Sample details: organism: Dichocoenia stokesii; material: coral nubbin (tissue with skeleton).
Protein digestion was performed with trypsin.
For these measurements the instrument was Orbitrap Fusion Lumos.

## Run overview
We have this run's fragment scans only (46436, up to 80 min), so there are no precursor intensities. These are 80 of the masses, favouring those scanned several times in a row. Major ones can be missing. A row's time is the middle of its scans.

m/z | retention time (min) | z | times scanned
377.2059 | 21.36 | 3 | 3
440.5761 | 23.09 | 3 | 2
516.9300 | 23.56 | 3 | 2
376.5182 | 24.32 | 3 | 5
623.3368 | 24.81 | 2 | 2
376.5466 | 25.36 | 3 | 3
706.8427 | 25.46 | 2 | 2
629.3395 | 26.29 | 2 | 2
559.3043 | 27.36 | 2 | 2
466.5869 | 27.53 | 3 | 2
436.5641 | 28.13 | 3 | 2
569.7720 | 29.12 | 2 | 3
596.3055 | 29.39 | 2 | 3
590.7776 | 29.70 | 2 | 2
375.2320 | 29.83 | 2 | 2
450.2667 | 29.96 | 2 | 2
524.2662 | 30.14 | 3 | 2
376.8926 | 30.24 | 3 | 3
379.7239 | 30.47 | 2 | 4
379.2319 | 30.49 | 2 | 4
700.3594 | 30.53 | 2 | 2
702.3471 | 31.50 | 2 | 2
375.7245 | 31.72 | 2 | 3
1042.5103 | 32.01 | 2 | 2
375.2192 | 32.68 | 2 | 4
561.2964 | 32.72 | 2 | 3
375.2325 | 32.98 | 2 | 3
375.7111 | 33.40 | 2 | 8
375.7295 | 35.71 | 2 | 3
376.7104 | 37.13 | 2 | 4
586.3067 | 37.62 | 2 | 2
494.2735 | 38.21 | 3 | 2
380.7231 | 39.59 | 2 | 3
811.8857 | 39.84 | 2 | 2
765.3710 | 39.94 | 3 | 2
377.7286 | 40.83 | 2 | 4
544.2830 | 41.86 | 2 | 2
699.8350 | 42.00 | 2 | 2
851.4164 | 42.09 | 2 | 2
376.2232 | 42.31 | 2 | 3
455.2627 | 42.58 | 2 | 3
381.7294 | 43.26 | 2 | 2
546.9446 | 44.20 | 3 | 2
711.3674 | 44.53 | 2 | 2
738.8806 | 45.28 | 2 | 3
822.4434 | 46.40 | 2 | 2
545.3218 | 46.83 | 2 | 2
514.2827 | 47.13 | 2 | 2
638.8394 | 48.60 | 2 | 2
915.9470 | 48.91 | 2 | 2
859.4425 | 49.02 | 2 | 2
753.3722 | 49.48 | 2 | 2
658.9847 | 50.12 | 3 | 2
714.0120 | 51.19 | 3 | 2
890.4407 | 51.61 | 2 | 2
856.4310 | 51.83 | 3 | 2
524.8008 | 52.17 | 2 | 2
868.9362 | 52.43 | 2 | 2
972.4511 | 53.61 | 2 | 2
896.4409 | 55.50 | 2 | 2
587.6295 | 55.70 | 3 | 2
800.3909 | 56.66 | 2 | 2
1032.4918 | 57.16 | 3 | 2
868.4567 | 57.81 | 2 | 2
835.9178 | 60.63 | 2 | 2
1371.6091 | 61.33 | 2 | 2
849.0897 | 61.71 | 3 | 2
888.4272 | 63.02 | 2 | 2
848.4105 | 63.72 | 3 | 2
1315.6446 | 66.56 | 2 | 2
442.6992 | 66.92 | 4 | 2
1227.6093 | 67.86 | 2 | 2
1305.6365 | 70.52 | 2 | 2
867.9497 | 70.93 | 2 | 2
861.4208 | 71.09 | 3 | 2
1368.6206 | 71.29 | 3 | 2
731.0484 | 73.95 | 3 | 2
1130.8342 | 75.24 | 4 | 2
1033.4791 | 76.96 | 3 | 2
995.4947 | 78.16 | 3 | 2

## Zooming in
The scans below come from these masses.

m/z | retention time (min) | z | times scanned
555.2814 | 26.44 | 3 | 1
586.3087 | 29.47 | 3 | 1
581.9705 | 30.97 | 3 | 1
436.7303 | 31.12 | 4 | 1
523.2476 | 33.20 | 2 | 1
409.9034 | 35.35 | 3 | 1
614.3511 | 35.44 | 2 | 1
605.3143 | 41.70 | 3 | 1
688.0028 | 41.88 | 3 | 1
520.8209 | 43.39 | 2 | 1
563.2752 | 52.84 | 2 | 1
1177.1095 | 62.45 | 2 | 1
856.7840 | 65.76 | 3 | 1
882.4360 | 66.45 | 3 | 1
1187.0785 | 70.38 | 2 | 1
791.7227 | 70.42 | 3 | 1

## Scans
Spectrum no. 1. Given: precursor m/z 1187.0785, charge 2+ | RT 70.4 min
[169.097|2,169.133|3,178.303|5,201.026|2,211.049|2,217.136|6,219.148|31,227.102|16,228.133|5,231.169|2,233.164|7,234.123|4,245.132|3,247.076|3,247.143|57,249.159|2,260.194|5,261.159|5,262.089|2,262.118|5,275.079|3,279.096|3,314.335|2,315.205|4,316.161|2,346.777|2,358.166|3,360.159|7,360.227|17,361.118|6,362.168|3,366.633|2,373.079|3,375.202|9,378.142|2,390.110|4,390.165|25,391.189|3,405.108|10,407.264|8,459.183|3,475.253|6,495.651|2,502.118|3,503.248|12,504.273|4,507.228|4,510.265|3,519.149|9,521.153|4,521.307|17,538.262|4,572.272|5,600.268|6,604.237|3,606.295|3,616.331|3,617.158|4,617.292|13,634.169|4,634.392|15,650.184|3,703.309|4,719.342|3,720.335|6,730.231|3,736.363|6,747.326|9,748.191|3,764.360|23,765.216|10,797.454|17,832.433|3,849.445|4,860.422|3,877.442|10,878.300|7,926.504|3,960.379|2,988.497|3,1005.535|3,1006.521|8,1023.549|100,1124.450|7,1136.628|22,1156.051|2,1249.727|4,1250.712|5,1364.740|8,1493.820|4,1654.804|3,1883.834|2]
Top candidate: VFIMDNC(cam)EDIIPEYLNFIK (99%)
Fragment ions: 217.136 = IM-CO internal, 219.148 = a2, 227.102 = PE internal, 228.133 = LN internal, 233.164 = FI-CO internal, 234.123 = NF-CO internal, 245.132 = IM internal, 247.076 = MD internal, 247.143 = b2, 260.194 = y2, 261.159 = FI internal, 262.118 = NF internal, 275.079 = NC(cam) internal, 360.159 = IMD internal, 360.227 = b3, 361.118 = MDN internal, 375.202 = LNF internal, 390.110 = DNC(cam) internal, 390.165 = PEY internal, 405.108 = C(cam)ED internal, 407.264 = y3, 503.248 = IPEY internal, 507.228 = FIMD internal, 519.149 = DNC(cam)E internal, 521.307 = y4, 538.262 = YLNF internal, 606.295 = b5, 617.292 = PEYLN internal, 634.392 = y5, 703.309 = b6-NH3, 720.335 = b6, 764.360 = PEYLNF internal, 797.454 = y6, 926.504 = y7, 1005.535 = y8-H2O, 1006.521 = y8-NH3, 1023.549 = y8, 1136.628 = y9, 1249.727 = y10, 1364.740 = y11

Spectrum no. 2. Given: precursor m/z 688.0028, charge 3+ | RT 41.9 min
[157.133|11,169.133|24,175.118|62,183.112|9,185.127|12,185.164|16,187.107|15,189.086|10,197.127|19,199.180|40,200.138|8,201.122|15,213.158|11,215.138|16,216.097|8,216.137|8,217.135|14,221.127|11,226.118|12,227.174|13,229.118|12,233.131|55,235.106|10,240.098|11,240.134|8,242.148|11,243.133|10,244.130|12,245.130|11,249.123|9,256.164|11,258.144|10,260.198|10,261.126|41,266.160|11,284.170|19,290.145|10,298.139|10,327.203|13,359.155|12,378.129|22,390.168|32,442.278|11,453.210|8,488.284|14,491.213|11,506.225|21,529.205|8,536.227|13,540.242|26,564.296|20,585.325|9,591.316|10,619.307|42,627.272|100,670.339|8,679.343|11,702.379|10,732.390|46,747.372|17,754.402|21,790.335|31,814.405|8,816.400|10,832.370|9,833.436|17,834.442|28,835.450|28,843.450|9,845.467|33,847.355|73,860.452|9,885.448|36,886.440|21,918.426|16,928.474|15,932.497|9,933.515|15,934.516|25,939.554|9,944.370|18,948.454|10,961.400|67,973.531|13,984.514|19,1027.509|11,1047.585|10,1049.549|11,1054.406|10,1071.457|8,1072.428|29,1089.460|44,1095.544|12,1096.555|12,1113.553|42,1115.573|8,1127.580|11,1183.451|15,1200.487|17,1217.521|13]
Top candidate: LIKDDFLQQNGYSSYDR (99%)
Fragment ions: 169.133 = b3-H2O^2+, 175.118 = y1, 199.180 = a2, 227.174 = b2, 290.145 = y2, 359.155 = KDD internal, 378.129 = DDF internal, 453.210 = y3, 491.213 = DDFL internal, 506.225 = KDDF internal, 536.227 = y9-H2O^2+, 540.242 = y4, 585.325 = b5, 627.272 = y5, 732.390 = b6, 790.335 = y6, 845.467 = b7, 847.355 = y7, 918.426 = y15^2+, 944.370 = y8-NH3, 961.400 = y8, 973.531 = b8, 1071.457 = y9-H2O, 1072.428 = y9-NH3, 1089.460 = y9, 1200.487 = y10-NH3, 1217.521 = y10

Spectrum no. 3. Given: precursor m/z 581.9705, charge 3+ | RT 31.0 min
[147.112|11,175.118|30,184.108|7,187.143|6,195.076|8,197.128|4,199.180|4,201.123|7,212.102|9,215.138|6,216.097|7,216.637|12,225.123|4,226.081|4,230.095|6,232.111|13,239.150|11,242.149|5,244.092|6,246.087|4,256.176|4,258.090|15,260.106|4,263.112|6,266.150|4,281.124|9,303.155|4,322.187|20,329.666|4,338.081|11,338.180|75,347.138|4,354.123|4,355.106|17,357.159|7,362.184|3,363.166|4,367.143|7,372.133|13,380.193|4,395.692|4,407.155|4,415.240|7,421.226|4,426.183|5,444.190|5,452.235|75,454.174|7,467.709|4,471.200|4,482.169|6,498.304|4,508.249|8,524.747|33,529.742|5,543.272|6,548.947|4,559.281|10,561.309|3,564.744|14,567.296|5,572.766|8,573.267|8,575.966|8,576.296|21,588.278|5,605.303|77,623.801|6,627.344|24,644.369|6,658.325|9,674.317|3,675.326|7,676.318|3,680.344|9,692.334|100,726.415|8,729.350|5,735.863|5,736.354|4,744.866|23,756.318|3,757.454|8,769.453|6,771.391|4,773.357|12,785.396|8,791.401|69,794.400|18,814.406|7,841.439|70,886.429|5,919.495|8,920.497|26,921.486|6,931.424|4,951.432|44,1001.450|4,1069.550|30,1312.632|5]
Top candidate: VRELEVDLDNETRR (99%)
Fragment ions: 175.118 = y1, 184.108 = b3-H2O^2+, 216.637 = y3^2+, 239.150 = b2-NH3, 256.176 = b2, 329.666 = y5-NH3^2+, 338.180 = y5^2+, 395.692 = y6^2+, 415.240 = y3-NH3, 421.226 = b7^2+, 452.235 = y7^2+, 498.304 = b4, 548.947 = y13^3+, 559.281 = y9^2+, 561.309 = y4, 575.966 = precursor-H2O^3+, 576.296 = precursor-NH3^3+, 623.801 = y10^2+, 627.344 = b5, 658.325 = y5-NH3, 680.344 = y11^2+, 726.415 = b6, 735.863 = y12-H2O^2+, 736.354 = y12-NH3^2+, 744.866 = y12^2+, 773.357 = y6-NH3, 785.396 = b13^2+, 814.406 = y13-NH3^2+, 841.439 = b7, 886.429 = y7-NH3, 1069.550 = b9, 1312.632 = b11

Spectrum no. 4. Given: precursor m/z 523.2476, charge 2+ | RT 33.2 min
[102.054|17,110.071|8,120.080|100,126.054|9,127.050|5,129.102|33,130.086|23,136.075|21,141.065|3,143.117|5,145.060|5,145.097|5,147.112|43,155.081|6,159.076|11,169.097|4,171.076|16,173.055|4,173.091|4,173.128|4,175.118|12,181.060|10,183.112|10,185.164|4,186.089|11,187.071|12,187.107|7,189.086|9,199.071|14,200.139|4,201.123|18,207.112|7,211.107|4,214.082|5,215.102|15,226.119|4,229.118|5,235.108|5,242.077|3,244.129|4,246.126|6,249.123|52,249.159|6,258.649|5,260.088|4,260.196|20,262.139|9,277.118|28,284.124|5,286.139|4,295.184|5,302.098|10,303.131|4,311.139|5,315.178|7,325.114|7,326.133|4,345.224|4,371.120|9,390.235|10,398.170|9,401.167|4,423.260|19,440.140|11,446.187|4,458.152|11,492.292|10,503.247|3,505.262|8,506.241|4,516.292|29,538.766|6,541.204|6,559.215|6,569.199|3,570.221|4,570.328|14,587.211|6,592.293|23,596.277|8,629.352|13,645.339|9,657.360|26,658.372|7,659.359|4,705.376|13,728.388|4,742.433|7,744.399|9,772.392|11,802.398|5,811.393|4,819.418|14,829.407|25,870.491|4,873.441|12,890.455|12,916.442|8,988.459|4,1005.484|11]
Top candidate: ESGDSFYIK (99%)
Fragment ions: 102.054 = a1, 120.080 = immonium F, 129.102 = y1-H2O, 130.086 = y1-NH3, 136.075 = immonium Y, 147.112 = y1, 189.086 = a2, 199.071 = b2-H2O, 242.077 = SGD-H2O internal, 260.088 = SGD internal, 260.196 = y2, 371.120 = b4-H2O, 398.170 = SFY internal, 423.260 = y3, 458.152 = b5-H2O, 570.328 = y4, 657.360 = y5, 772.392 = y6, 811.393 = y7-H2O, 829.407 = y7, 916.442 = y8

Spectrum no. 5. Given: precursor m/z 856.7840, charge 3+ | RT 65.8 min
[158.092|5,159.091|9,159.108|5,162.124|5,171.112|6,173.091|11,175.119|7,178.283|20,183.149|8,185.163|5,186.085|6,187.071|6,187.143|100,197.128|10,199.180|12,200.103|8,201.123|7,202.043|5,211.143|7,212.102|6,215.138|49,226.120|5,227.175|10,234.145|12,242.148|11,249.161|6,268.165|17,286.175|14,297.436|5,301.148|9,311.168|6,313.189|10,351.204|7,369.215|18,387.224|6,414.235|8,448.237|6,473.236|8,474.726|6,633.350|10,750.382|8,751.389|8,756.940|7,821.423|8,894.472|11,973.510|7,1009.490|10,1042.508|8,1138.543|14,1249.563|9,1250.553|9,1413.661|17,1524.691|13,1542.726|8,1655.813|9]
Top candidate: TLATLTAQLLQFQEDNFGKDVSK as its M+1 isotope (90%)
Fragment ions: 173.091 = AT internal, 187.143 = a2, 197.128 = b2-H2O, 199.180 = LL-CO internal, 200.103 = AQ internal, 215.138 = b2, 227.175 = LL internal, 234.145 = y2, 242.148 = QL internal, 268.165 = b3-H2O, 286.175 = b3, 301.148 = TAQ internal, 313.189 = AQL internal, 369.215 = b4-H2O, 387.224 = b4, 414.235 = LTAQ internal, 448.237 = y4, 633.350 = y6, 894.472 = y8, 1009.490 = y9, 1138.543 = y10, 1249.563 = y11-NH3, 1413.661 = y12, 1524.691 = y13-NH3

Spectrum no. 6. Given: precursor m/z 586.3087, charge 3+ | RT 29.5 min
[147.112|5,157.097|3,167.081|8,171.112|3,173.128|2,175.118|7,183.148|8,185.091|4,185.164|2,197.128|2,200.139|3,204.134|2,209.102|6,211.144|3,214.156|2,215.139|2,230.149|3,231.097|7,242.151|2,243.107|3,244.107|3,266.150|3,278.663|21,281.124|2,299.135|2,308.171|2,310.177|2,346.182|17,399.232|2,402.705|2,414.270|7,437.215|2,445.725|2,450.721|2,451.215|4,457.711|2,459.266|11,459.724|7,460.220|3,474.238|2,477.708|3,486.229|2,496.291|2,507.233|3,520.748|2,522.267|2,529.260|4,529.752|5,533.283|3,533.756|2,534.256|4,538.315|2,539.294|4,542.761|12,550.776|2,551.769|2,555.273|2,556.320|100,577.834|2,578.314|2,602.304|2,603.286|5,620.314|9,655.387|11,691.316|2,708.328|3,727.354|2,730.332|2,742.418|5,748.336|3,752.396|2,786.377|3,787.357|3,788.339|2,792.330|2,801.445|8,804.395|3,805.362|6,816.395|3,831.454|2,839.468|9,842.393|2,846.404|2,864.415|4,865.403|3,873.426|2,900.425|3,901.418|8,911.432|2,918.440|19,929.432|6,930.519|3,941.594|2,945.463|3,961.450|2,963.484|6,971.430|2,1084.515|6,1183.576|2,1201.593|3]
Top candidate: IGPQHSPSNPSVPLGGGR (99%)
Fragment ions: 157.097 = SP-CO internal, 167.081 = SP-H2O internal, 171.112 = b2, 175.118 = y1, 183.148 = PL-CO internal, 185.091 = SP internal, 197.128 = VP internal, 211.144 = PL internal, 278.663 = y6^2+, 281.124 = PSN-H2O internal, 299.135 = PSN internal, 346.182 = y4, 402.705 = b8^2+, 450.721 = b9-H2O^2+, 451.215 = b9-NH3^2+, 459.266 = y5, 459.724 = b9^2+, 533.283 = b5, 539.294 = y6-NH3, 542.761 = b11-H2O^2+, 551.769 = b11^2+, 556.320 = y6, 602.304 = b6-H2O, 603.286 = b6-NH3, 620.314 = b6, 655.387 = y7, 742.418 = y8, 804.395 = b8, 839.468 = y9, 900.425 = b9-H2O, 901.418 = b9-NH3, 918.440 = b9, 1084.515 = b11-H2O, 1183.576 = b12-H2O, 1201.593 = b12

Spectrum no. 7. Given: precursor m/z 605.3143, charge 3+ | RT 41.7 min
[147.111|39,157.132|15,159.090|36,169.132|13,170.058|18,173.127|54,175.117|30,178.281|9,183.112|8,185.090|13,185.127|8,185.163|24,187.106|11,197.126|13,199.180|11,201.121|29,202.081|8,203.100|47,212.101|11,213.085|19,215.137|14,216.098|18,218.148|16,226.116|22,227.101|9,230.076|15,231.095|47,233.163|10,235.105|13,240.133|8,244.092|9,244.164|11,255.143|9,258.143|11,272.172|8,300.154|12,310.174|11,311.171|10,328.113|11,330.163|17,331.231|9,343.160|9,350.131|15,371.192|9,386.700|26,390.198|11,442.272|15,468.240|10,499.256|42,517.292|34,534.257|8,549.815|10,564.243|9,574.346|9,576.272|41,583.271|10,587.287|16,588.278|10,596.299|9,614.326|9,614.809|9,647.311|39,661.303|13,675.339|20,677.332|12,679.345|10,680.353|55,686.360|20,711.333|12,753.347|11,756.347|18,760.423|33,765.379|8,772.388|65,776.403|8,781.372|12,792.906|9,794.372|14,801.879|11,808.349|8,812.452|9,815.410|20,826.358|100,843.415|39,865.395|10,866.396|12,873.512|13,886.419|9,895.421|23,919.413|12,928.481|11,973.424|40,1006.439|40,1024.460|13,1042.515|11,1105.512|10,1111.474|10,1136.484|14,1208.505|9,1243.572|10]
Top candidate: TEVIKDELNPVWNEK (99%)
Fragment ions: 147.111 = y1, 159.090 = immonium W, 203.100 = a2, 213.085 = b2-H2O, 231.095 = b2, 258.143 = y2-H2O, 330.163 = b3, 386.700 = y6^2+, 390.198 = y3, 576.272 = y4, 675.339 = y5, 677.332 = y11-H2O^2+, 686.360 = b6, 772.388 = y6, 815.410 = b7, 928.481 = b8, 1042.515 = b9, 1243.572 = y10

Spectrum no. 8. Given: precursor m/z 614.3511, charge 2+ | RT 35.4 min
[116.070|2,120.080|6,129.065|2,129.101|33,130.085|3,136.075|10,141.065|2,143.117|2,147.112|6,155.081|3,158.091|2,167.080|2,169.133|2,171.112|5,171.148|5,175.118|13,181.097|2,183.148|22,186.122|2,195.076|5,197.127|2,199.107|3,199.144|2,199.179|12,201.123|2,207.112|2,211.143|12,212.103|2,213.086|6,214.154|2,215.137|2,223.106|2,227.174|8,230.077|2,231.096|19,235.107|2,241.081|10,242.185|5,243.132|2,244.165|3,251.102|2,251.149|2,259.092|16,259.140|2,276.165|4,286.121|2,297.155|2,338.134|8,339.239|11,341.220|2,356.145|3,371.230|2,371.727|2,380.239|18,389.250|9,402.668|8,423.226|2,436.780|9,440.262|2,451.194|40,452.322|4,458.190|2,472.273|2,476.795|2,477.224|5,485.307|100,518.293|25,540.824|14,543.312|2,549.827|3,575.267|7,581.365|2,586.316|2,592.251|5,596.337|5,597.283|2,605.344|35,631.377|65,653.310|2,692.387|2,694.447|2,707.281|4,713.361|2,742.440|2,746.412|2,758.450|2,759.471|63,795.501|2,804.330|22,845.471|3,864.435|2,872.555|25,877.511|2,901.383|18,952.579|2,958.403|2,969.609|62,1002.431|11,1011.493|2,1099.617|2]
Top candidate: EEPLKLEITR (99%)
Fragment ions: 158.091 = y1-NH3, 175.118 = y1, 183.148 = PL-CO internal, 197.127 = IT-H2O internal, 211.143 = PL internal, 215.137 = IT internal, 231.096 = a2, 241.081 = b2-H2O, 242.185 = LK internal, 243.132 = LE internal, 259.092 = b2, 259.140 = y2-NH3, 276.165 = y2, 338.134 = b3-H2O, 339.239 = PLK internal, 356.145 = b3, 371.230 = y6-H2O^2+, 371.727 = y6-NH3^2+, 380.239 = y6^2+, 389.250 = y3, 436.780 = y7^2+, 452.322 = PLKL internal, 476.795 = y8-NH3^2+, 485.307 = y8^2+, 518.293 = y4, 540.824 = y9-H2O^2+, 549.827 = y9^2+, 581.365 = PLKLE internal, 605.344 = precursor-H2O^2+, 631.377 = y5, 694.447 = PLKLEI internal, 742.440 = y6-NH3, 759.471 = y6, 872.555 = y7, 952.579 = y8-NH3, 969.609 = y8

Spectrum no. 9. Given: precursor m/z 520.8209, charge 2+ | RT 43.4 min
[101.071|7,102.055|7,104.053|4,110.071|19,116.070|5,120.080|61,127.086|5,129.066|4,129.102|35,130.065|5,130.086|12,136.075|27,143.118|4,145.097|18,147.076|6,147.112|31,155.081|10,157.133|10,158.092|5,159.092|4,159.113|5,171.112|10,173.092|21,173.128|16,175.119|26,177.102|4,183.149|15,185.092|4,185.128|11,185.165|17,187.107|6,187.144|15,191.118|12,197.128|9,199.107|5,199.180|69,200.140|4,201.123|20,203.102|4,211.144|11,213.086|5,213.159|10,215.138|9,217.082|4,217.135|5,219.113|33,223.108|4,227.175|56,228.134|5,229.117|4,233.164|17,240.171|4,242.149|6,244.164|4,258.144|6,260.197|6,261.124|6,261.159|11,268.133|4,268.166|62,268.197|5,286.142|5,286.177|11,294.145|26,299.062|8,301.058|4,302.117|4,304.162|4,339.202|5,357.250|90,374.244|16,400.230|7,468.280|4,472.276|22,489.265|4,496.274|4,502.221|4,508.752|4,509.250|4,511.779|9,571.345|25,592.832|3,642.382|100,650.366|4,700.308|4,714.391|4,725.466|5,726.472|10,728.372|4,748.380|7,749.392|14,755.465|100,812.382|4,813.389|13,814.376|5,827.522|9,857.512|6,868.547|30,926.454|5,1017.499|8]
Top candidate: ATILAVDPIK (99%)
Fragment ions: 129.102 = y1-H2O, 130.086 = y1-NH3, 145.097 = a2, 147.112 = y1, 155.081 = b2-H2O, 173.092 = b2, 260.197 = y2, 268.166 = b3-H2O, 286.142 = AVD internal, 286.177 = b3, 357.250 = y3, 472.276 = y4, 571.345 = y5, 642.382 = y6, 755.465 = y7, 868.547 = y8

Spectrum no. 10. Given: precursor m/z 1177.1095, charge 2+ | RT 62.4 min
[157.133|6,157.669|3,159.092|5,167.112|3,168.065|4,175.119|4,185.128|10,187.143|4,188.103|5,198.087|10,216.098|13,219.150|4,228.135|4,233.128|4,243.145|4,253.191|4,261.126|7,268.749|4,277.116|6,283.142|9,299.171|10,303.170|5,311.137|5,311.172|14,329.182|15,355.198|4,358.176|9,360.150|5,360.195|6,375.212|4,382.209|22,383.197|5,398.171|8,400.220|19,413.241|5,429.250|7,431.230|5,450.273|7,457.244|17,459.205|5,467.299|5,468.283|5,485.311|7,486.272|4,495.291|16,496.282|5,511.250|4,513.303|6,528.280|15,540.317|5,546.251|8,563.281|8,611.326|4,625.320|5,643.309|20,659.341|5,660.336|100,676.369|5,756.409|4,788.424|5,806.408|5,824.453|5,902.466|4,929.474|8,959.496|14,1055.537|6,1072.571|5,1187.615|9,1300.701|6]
Top candidate: ALNTLYFETIDLGNKPPYVAN (99%)
Fragment ions: 157.133 = a2, 185.128 = b2, 188.103 = NT-CO internal, 198.087 = NT-H2O internal, 216.098 = NT internal, 228.135 = LN internal, 233.128 = PY-CO internal, 243.145 = NK internal, 261.126 = PY internal, 277.116 = FE internal, 283.142 = YF-CO internal, 299.171 = b3, 303.170 = y3, 311.137 = YF internal, 311.172 = LNT-H2O internal, 329.182 = LNT internal, 358.176 = PPY internal, 360.195 = PYV internal, 382.209 = b4-H2O, 383.197 = b4-NH3, 400.220 = b4, 431.230 = PYVA internal, 457.244 = PPYV internal, 485.311 = a5, 486.272 = KPPY internal, 495.291 = b5-H2O, 496.282 = b5-NH3, 513.303 = b5, 528.280 = y10-NH3^2+, 546.251 = y5-NH3, 563.281 = y5, 643.309 = y6-NH3, 659.341 = b6-NH3, 660.336 = y6, 676.369 = b6, 788.424 = y7, 806.408 = b7-NH3, 902.466 = y8, 959.496 = y9, 1055.537 = y10-NH3, 1072.571 = y10, 1187.615 = y11, 1300.701 = y12

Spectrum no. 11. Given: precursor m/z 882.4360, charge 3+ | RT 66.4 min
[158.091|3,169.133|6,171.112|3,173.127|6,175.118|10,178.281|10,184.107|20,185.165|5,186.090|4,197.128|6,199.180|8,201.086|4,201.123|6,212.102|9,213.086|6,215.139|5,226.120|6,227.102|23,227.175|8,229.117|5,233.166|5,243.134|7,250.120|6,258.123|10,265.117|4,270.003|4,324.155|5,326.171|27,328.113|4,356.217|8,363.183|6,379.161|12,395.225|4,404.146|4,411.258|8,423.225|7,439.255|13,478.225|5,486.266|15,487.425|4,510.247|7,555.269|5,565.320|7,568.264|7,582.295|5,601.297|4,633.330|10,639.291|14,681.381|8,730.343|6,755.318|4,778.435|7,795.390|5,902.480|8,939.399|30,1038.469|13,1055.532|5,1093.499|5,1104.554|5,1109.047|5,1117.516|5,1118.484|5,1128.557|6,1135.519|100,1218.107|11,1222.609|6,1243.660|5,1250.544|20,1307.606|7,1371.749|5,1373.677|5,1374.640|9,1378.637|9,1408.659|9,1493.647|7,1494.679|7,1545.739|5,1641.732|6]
Top candidate: NPPEVIIELFDKDPVGQDEFMGR (99%)
Fragment ions: 158.091 = y1-NH3, 169.133 = PV-CO internal, 175.118 = y1, 184.107 = a2, 197.128 = PV internal, 199.180 = II-CO internal, 201.123 = EV-CO internal, 212.102 = b2, 213.086 = DP internal, 215.139 = IE-CO internal, 227.102 = PE internal, 227.175 = II internal, 229.117 = EV internal, 243.134 = IE internal, 324.155 = PPE internal, 326.171 = PEV internal, 356.217 = IIE internal, 363.183 = y3, 423.225 = PPEV internal, 439.255 = PEVI internal, 510.247 = y4, 568.264 = y10^2+, 633.330 = b6-NH3, 639.291 = y5, 681.381 = PEVIIE internal, 939.399 = y8, 1038.469 = y9, 1104.554 = y19^2+, 1117.516 = y10-H2O, 1118.484 = y10-NH3, 1135.519 = y10, 1250.544 = y11, 1378.637 = y12

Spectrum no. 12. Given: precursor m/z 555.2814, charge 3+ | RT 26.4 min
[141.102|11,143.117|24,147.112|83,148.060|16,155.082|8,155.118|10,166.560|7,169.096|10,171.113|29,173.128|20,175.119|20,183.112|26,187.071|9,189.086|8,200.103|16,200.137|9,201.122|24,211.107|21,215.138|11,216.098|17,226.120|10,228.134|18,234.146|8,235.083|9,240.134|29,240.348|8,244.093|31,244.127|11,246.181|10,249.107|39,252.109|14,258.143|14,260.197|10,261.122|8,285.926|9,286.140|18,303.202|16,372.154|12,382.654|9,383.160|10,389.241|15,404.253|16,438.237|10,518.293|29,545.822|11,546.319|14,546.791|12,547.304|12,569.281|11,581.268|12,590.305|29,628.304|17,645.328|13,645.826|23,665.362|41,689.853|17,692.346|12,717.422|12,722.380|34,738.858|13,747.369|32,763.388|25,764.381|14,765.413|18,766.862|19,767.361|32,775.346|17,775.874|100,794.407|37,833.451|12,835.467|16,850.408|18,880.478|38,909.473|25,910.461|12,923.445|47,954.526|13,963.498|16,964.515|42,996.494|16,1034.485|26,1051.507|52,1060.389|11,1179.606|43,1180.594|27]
Top candidate: unknown

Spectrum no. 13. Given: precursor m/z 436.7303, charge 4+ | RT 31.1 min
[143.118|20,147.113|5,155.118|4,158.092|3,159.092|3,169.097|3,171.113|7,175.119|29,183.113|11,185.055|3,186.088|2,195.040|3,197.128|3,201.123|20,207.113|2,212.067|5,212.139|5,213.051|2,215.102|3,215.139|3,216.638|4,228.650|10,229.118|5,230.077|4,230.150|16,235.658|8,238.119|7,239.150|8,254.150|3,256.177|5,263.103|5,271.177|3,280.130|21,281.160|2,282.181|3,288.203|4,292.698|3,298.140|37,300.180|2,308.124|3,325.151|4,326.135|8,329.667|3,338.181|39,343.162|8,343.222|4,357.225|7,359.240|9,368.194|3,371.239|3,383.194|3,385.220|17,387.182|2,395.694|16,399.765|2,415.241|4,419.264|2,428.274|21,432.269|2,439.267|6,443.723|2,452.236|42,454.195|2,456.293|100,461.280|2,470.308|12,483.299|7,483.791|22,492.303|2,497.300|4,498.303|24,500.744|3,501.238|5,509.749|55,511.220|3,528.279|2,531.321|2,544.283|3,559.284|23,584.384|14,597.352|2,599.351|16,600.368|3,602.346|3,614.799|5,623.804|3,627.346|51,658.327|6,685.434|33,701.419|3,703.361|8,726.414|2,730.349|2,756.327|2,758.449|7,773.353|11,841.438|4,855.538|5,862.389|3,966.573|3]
Same neutral mass as scan 3, at another charge and at about the same time. Shared peaks include scan 3's b7, y1, y3^2+, y5^2+, y6^2+, y7^2+, y9^2+ and y10^2+.
Top candidate: VRELEVDLDNETRR (99%)
Fragment ions: 158.092 = y1-NH3, 175.119 = y1, 201.123 = EV-CO internal, 215.102 = VD internal, 216.638 = y3^2+, 229.118 = EV internal, 230.077 = DN internal, 239.150 = b2-NH3, 256.177 = b2, 281.160 = y4^2+, 329.667 = y5-NH3^2+, 338.181 = y5^2+, 343.162 = LDN internal, 357.225 = a3, 368.194 = b3-NH3, 385.220 = b3, 387.182 = y6-NH3^2+, 395.694 = y6^2+, 415.241 = y3-NH3, 432.269 = y3, 443.723 = y7-NH3^2+, 452.236 = y7^2+, 470.308 = a4, 498.303 = b4, 500.744 = y8-H2O^2+, 501.238 = y8-NH3^2+, 509.749 = y8^2+, 528.279 = RELE internal, 544.283 = y4-NH3, 559.284 = y9^2+, 599.351 = a5, 614.799 = y10-H2O^2+, 623.804 = y10^2+, 627.346 = b5, 658.327 = y5-NH3, 726.414 = b6, 773.353 = y6-NH3, 841.438 = b7

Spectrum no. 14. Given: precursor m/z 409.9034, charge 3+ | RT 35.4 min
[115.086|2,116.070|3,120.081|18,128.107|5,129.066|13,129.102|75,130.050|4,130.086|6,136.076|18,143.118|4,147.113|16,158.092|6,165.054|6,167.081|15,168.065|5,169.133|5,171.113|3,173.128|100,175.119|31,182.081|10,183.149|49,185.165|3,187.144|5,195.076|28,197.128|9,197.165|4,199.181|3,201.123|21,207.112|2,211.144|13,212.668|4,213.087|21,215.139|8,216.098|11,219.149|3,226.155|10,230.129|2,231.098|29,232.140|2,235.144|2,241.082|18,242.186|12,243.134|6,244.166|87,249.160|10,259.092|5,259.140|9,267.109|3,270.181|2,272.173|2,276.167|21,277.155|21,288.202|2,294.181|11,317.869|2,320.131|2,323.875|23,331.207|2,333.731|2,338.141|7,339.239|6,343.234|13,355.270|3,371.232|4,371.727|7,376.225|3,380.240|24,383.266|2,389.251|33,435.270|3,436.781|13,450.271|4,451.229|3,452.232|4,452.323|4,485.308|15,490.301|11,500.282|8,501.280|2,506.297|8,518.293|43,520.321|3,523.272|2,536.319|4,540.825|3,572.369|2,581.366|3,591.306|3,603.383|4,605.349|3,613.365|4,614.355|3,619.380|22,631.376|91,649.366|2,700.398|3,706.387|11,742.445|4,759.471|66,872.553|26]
The same neutral mass as scan 8, in a different charge state and at about the same time. Recurring here: that scan's y3, y4, y5, y6, y6^2+, y7, y7^2+ and y8^2+.
Top candidate: EEPLKLEITR (99%)
Fragment ions: 158.092 = y1-NH3, 175.119 = y1, 231.098 = a2, 241.082 = b2-H2O, 259.092 = b2, 259.140 = y2-NH3, 276.167 = y2, 323.875 = y8^3+, 339.239 = PLK internal, 355.270 = LKL internal, 371.232 = y6-H2O^2+, 371.727 = y6-NH3^2+, 380.240 = y6^2+, 389.251 = y3, 436.781 = y7^2+, 452.323 = PLKL internal, 485.308 = y8^2+, 500.282 = y4-H2O, 518.293 = y4, 540.825 = y9-H2O^2+, 581.366 = PLKLE internal, 613.365 = y5-H2O, 614.355 = y5-NH3, 631.376 = y5, 742.445 = y6-NH3, 759.471 = y6, 872.553 = y7

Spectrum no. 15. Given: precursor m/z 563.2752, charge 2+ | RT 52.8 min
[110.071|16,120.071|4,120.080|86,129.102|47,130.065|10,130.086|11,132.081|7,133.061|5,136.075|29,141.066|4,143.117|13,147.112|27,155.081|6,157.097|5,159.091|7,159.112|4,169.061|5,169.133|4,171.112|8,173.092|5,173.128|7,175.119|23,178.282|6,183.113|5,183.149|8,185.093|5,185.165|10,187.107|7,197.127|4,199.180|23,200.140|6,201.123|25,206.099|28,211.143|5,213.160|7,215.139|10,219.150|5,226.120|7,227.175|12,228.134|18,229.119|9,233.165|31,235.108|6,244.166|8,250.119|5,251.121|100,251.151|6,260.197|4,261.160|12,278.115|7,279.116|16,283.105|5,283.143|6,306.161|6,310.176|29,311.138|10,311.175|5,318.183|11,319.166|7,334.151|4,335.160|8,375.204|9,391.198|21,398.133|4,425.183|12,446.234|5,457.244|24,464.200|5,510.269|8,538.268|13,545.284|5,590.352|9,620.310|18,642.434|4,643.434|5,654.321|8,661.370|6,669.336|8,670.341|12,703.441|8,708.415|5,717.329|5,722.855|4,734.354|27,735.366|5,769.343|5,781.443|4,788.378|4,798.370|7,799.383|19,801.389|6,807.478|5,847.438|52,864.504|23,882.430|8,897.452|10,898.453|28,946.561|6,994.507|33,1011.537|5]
Top candidate: MFLNYFYK (99%)
Fragment ions: 120.080 = immonium F, 129.102 = y1-H2O, 130.086 = y1-NH3, 136.075 = immonium Y, 147.112 = y1, 251.121 = a2, 279.116 = b2, 310.176 = y2, 375.204 = FLN internal, 391.198 = LNY internal, 425.183 = NYF internal, 457.244 = y3, 538.268 = FLNY internal, 620.310 = y4, 717.329 = y5-NH3, 734.354 = y5, 798.370 = b6-H2O, 847.438 = y6, 994.507 = y7

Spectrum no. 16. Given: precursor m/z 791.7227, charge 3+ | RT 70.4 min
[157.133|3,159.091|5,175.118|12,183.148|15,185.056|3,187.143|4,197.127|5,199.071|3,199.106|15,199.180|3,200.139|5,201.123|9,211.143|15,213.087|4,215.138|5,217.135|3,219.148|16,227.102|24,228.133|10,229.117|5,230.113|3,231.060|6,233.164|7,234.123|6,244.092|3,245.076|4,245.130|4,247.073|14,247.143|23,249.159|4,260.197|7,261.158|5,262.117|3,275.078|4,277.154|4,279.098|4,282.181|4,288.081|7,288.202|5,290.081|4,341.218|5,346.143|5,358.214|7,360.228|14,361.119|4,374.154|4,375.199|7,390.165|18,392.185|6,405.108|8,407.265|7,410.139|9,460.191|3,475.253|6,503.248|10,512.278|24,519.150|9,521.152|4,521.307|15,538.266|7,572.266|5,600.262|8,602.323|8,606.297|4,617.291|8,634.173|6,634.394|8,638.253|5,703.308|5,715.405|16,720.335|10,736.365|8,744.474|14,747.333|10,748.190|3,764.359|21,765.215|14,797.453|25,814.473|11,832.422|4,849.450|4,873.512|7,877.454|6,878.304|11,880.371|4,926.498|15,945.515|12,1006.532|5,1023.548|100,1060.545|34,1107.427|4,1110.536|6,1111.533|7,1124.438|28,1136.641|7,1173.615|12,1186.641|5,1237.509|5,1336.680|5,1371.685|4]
Same neutral mass as scan 1, in a different charge state and at about the same time. Shared peaks include scan 1's y2, y3, y4, y5, y6, y7, y8 and y9.
Top candidate: VFIMDNC(cam)EDIIPEYLNFIK (99%)
Fragment ions: 219.148 = a2, 247.143 = b2, 260.197 = y2, 261.158 = y4^2+, 360.228 = b3, 361.119 = MDN internal, 390.165 = PEY internal, 405.108 = C(cam)ED internal, 407.265 = y3, 503.248 = IPEY internal, 512.278 = y8^2+, 519.150 = DNC(cam)E internal, 521.307 = y4, 538.266 = YLNF internal, 606.297 = b5, 617.291 = PEYLN internal, 634.394 = y5, 703.308 = b6-NH3, 720.335 = b6, 764.359 = PEYLNF internal, 797.453 = y6, 880.371 = b7, 926.498 = y7, 1006.532 = y8-NH3, 1023.548 = y8, 1107.427 = b9-NH3, 1124.438 = b9, 1136.641 = y9, 1237.509 = b10

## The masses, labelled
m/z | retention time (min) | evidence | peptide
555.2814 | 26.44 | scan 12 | unlabelled
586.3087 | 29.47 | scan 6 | IGPQHSPSNPSVPLGGGR
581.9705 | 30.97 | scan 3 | VRELEVDLDNETRR
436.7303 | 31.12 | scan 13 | VRELEVDLDNETRR
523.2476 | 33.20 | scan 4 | ESGDSFYIK
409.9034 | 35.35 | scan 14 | EEPLKLEITR
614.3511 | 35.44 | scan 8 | EEPLKLEITR
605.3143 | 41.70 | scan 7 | TEVIKDELNPVWNEK
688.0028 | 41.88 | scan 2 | LIKDDFLQQNGYSSYDR
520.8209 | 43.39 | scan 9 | ATILAVDPIK
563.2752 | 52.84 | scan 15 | MFLNYFYK
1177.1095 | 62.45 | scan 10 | ALNTLYFETIDLGNKPPYVAN
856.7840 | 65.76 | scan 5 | TLATLTAQLLQFQEDNFGKDVSK as its M+1 isotope
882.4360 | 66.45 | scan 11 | NPPEVIIELFDKDPVGQDEFMGR
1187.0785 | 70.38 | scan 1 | VFIMDNC(cam)EDIIPEYLNFIK
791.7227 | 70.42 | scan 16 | VFIMDNC(cam)EDIIPEYLNFIK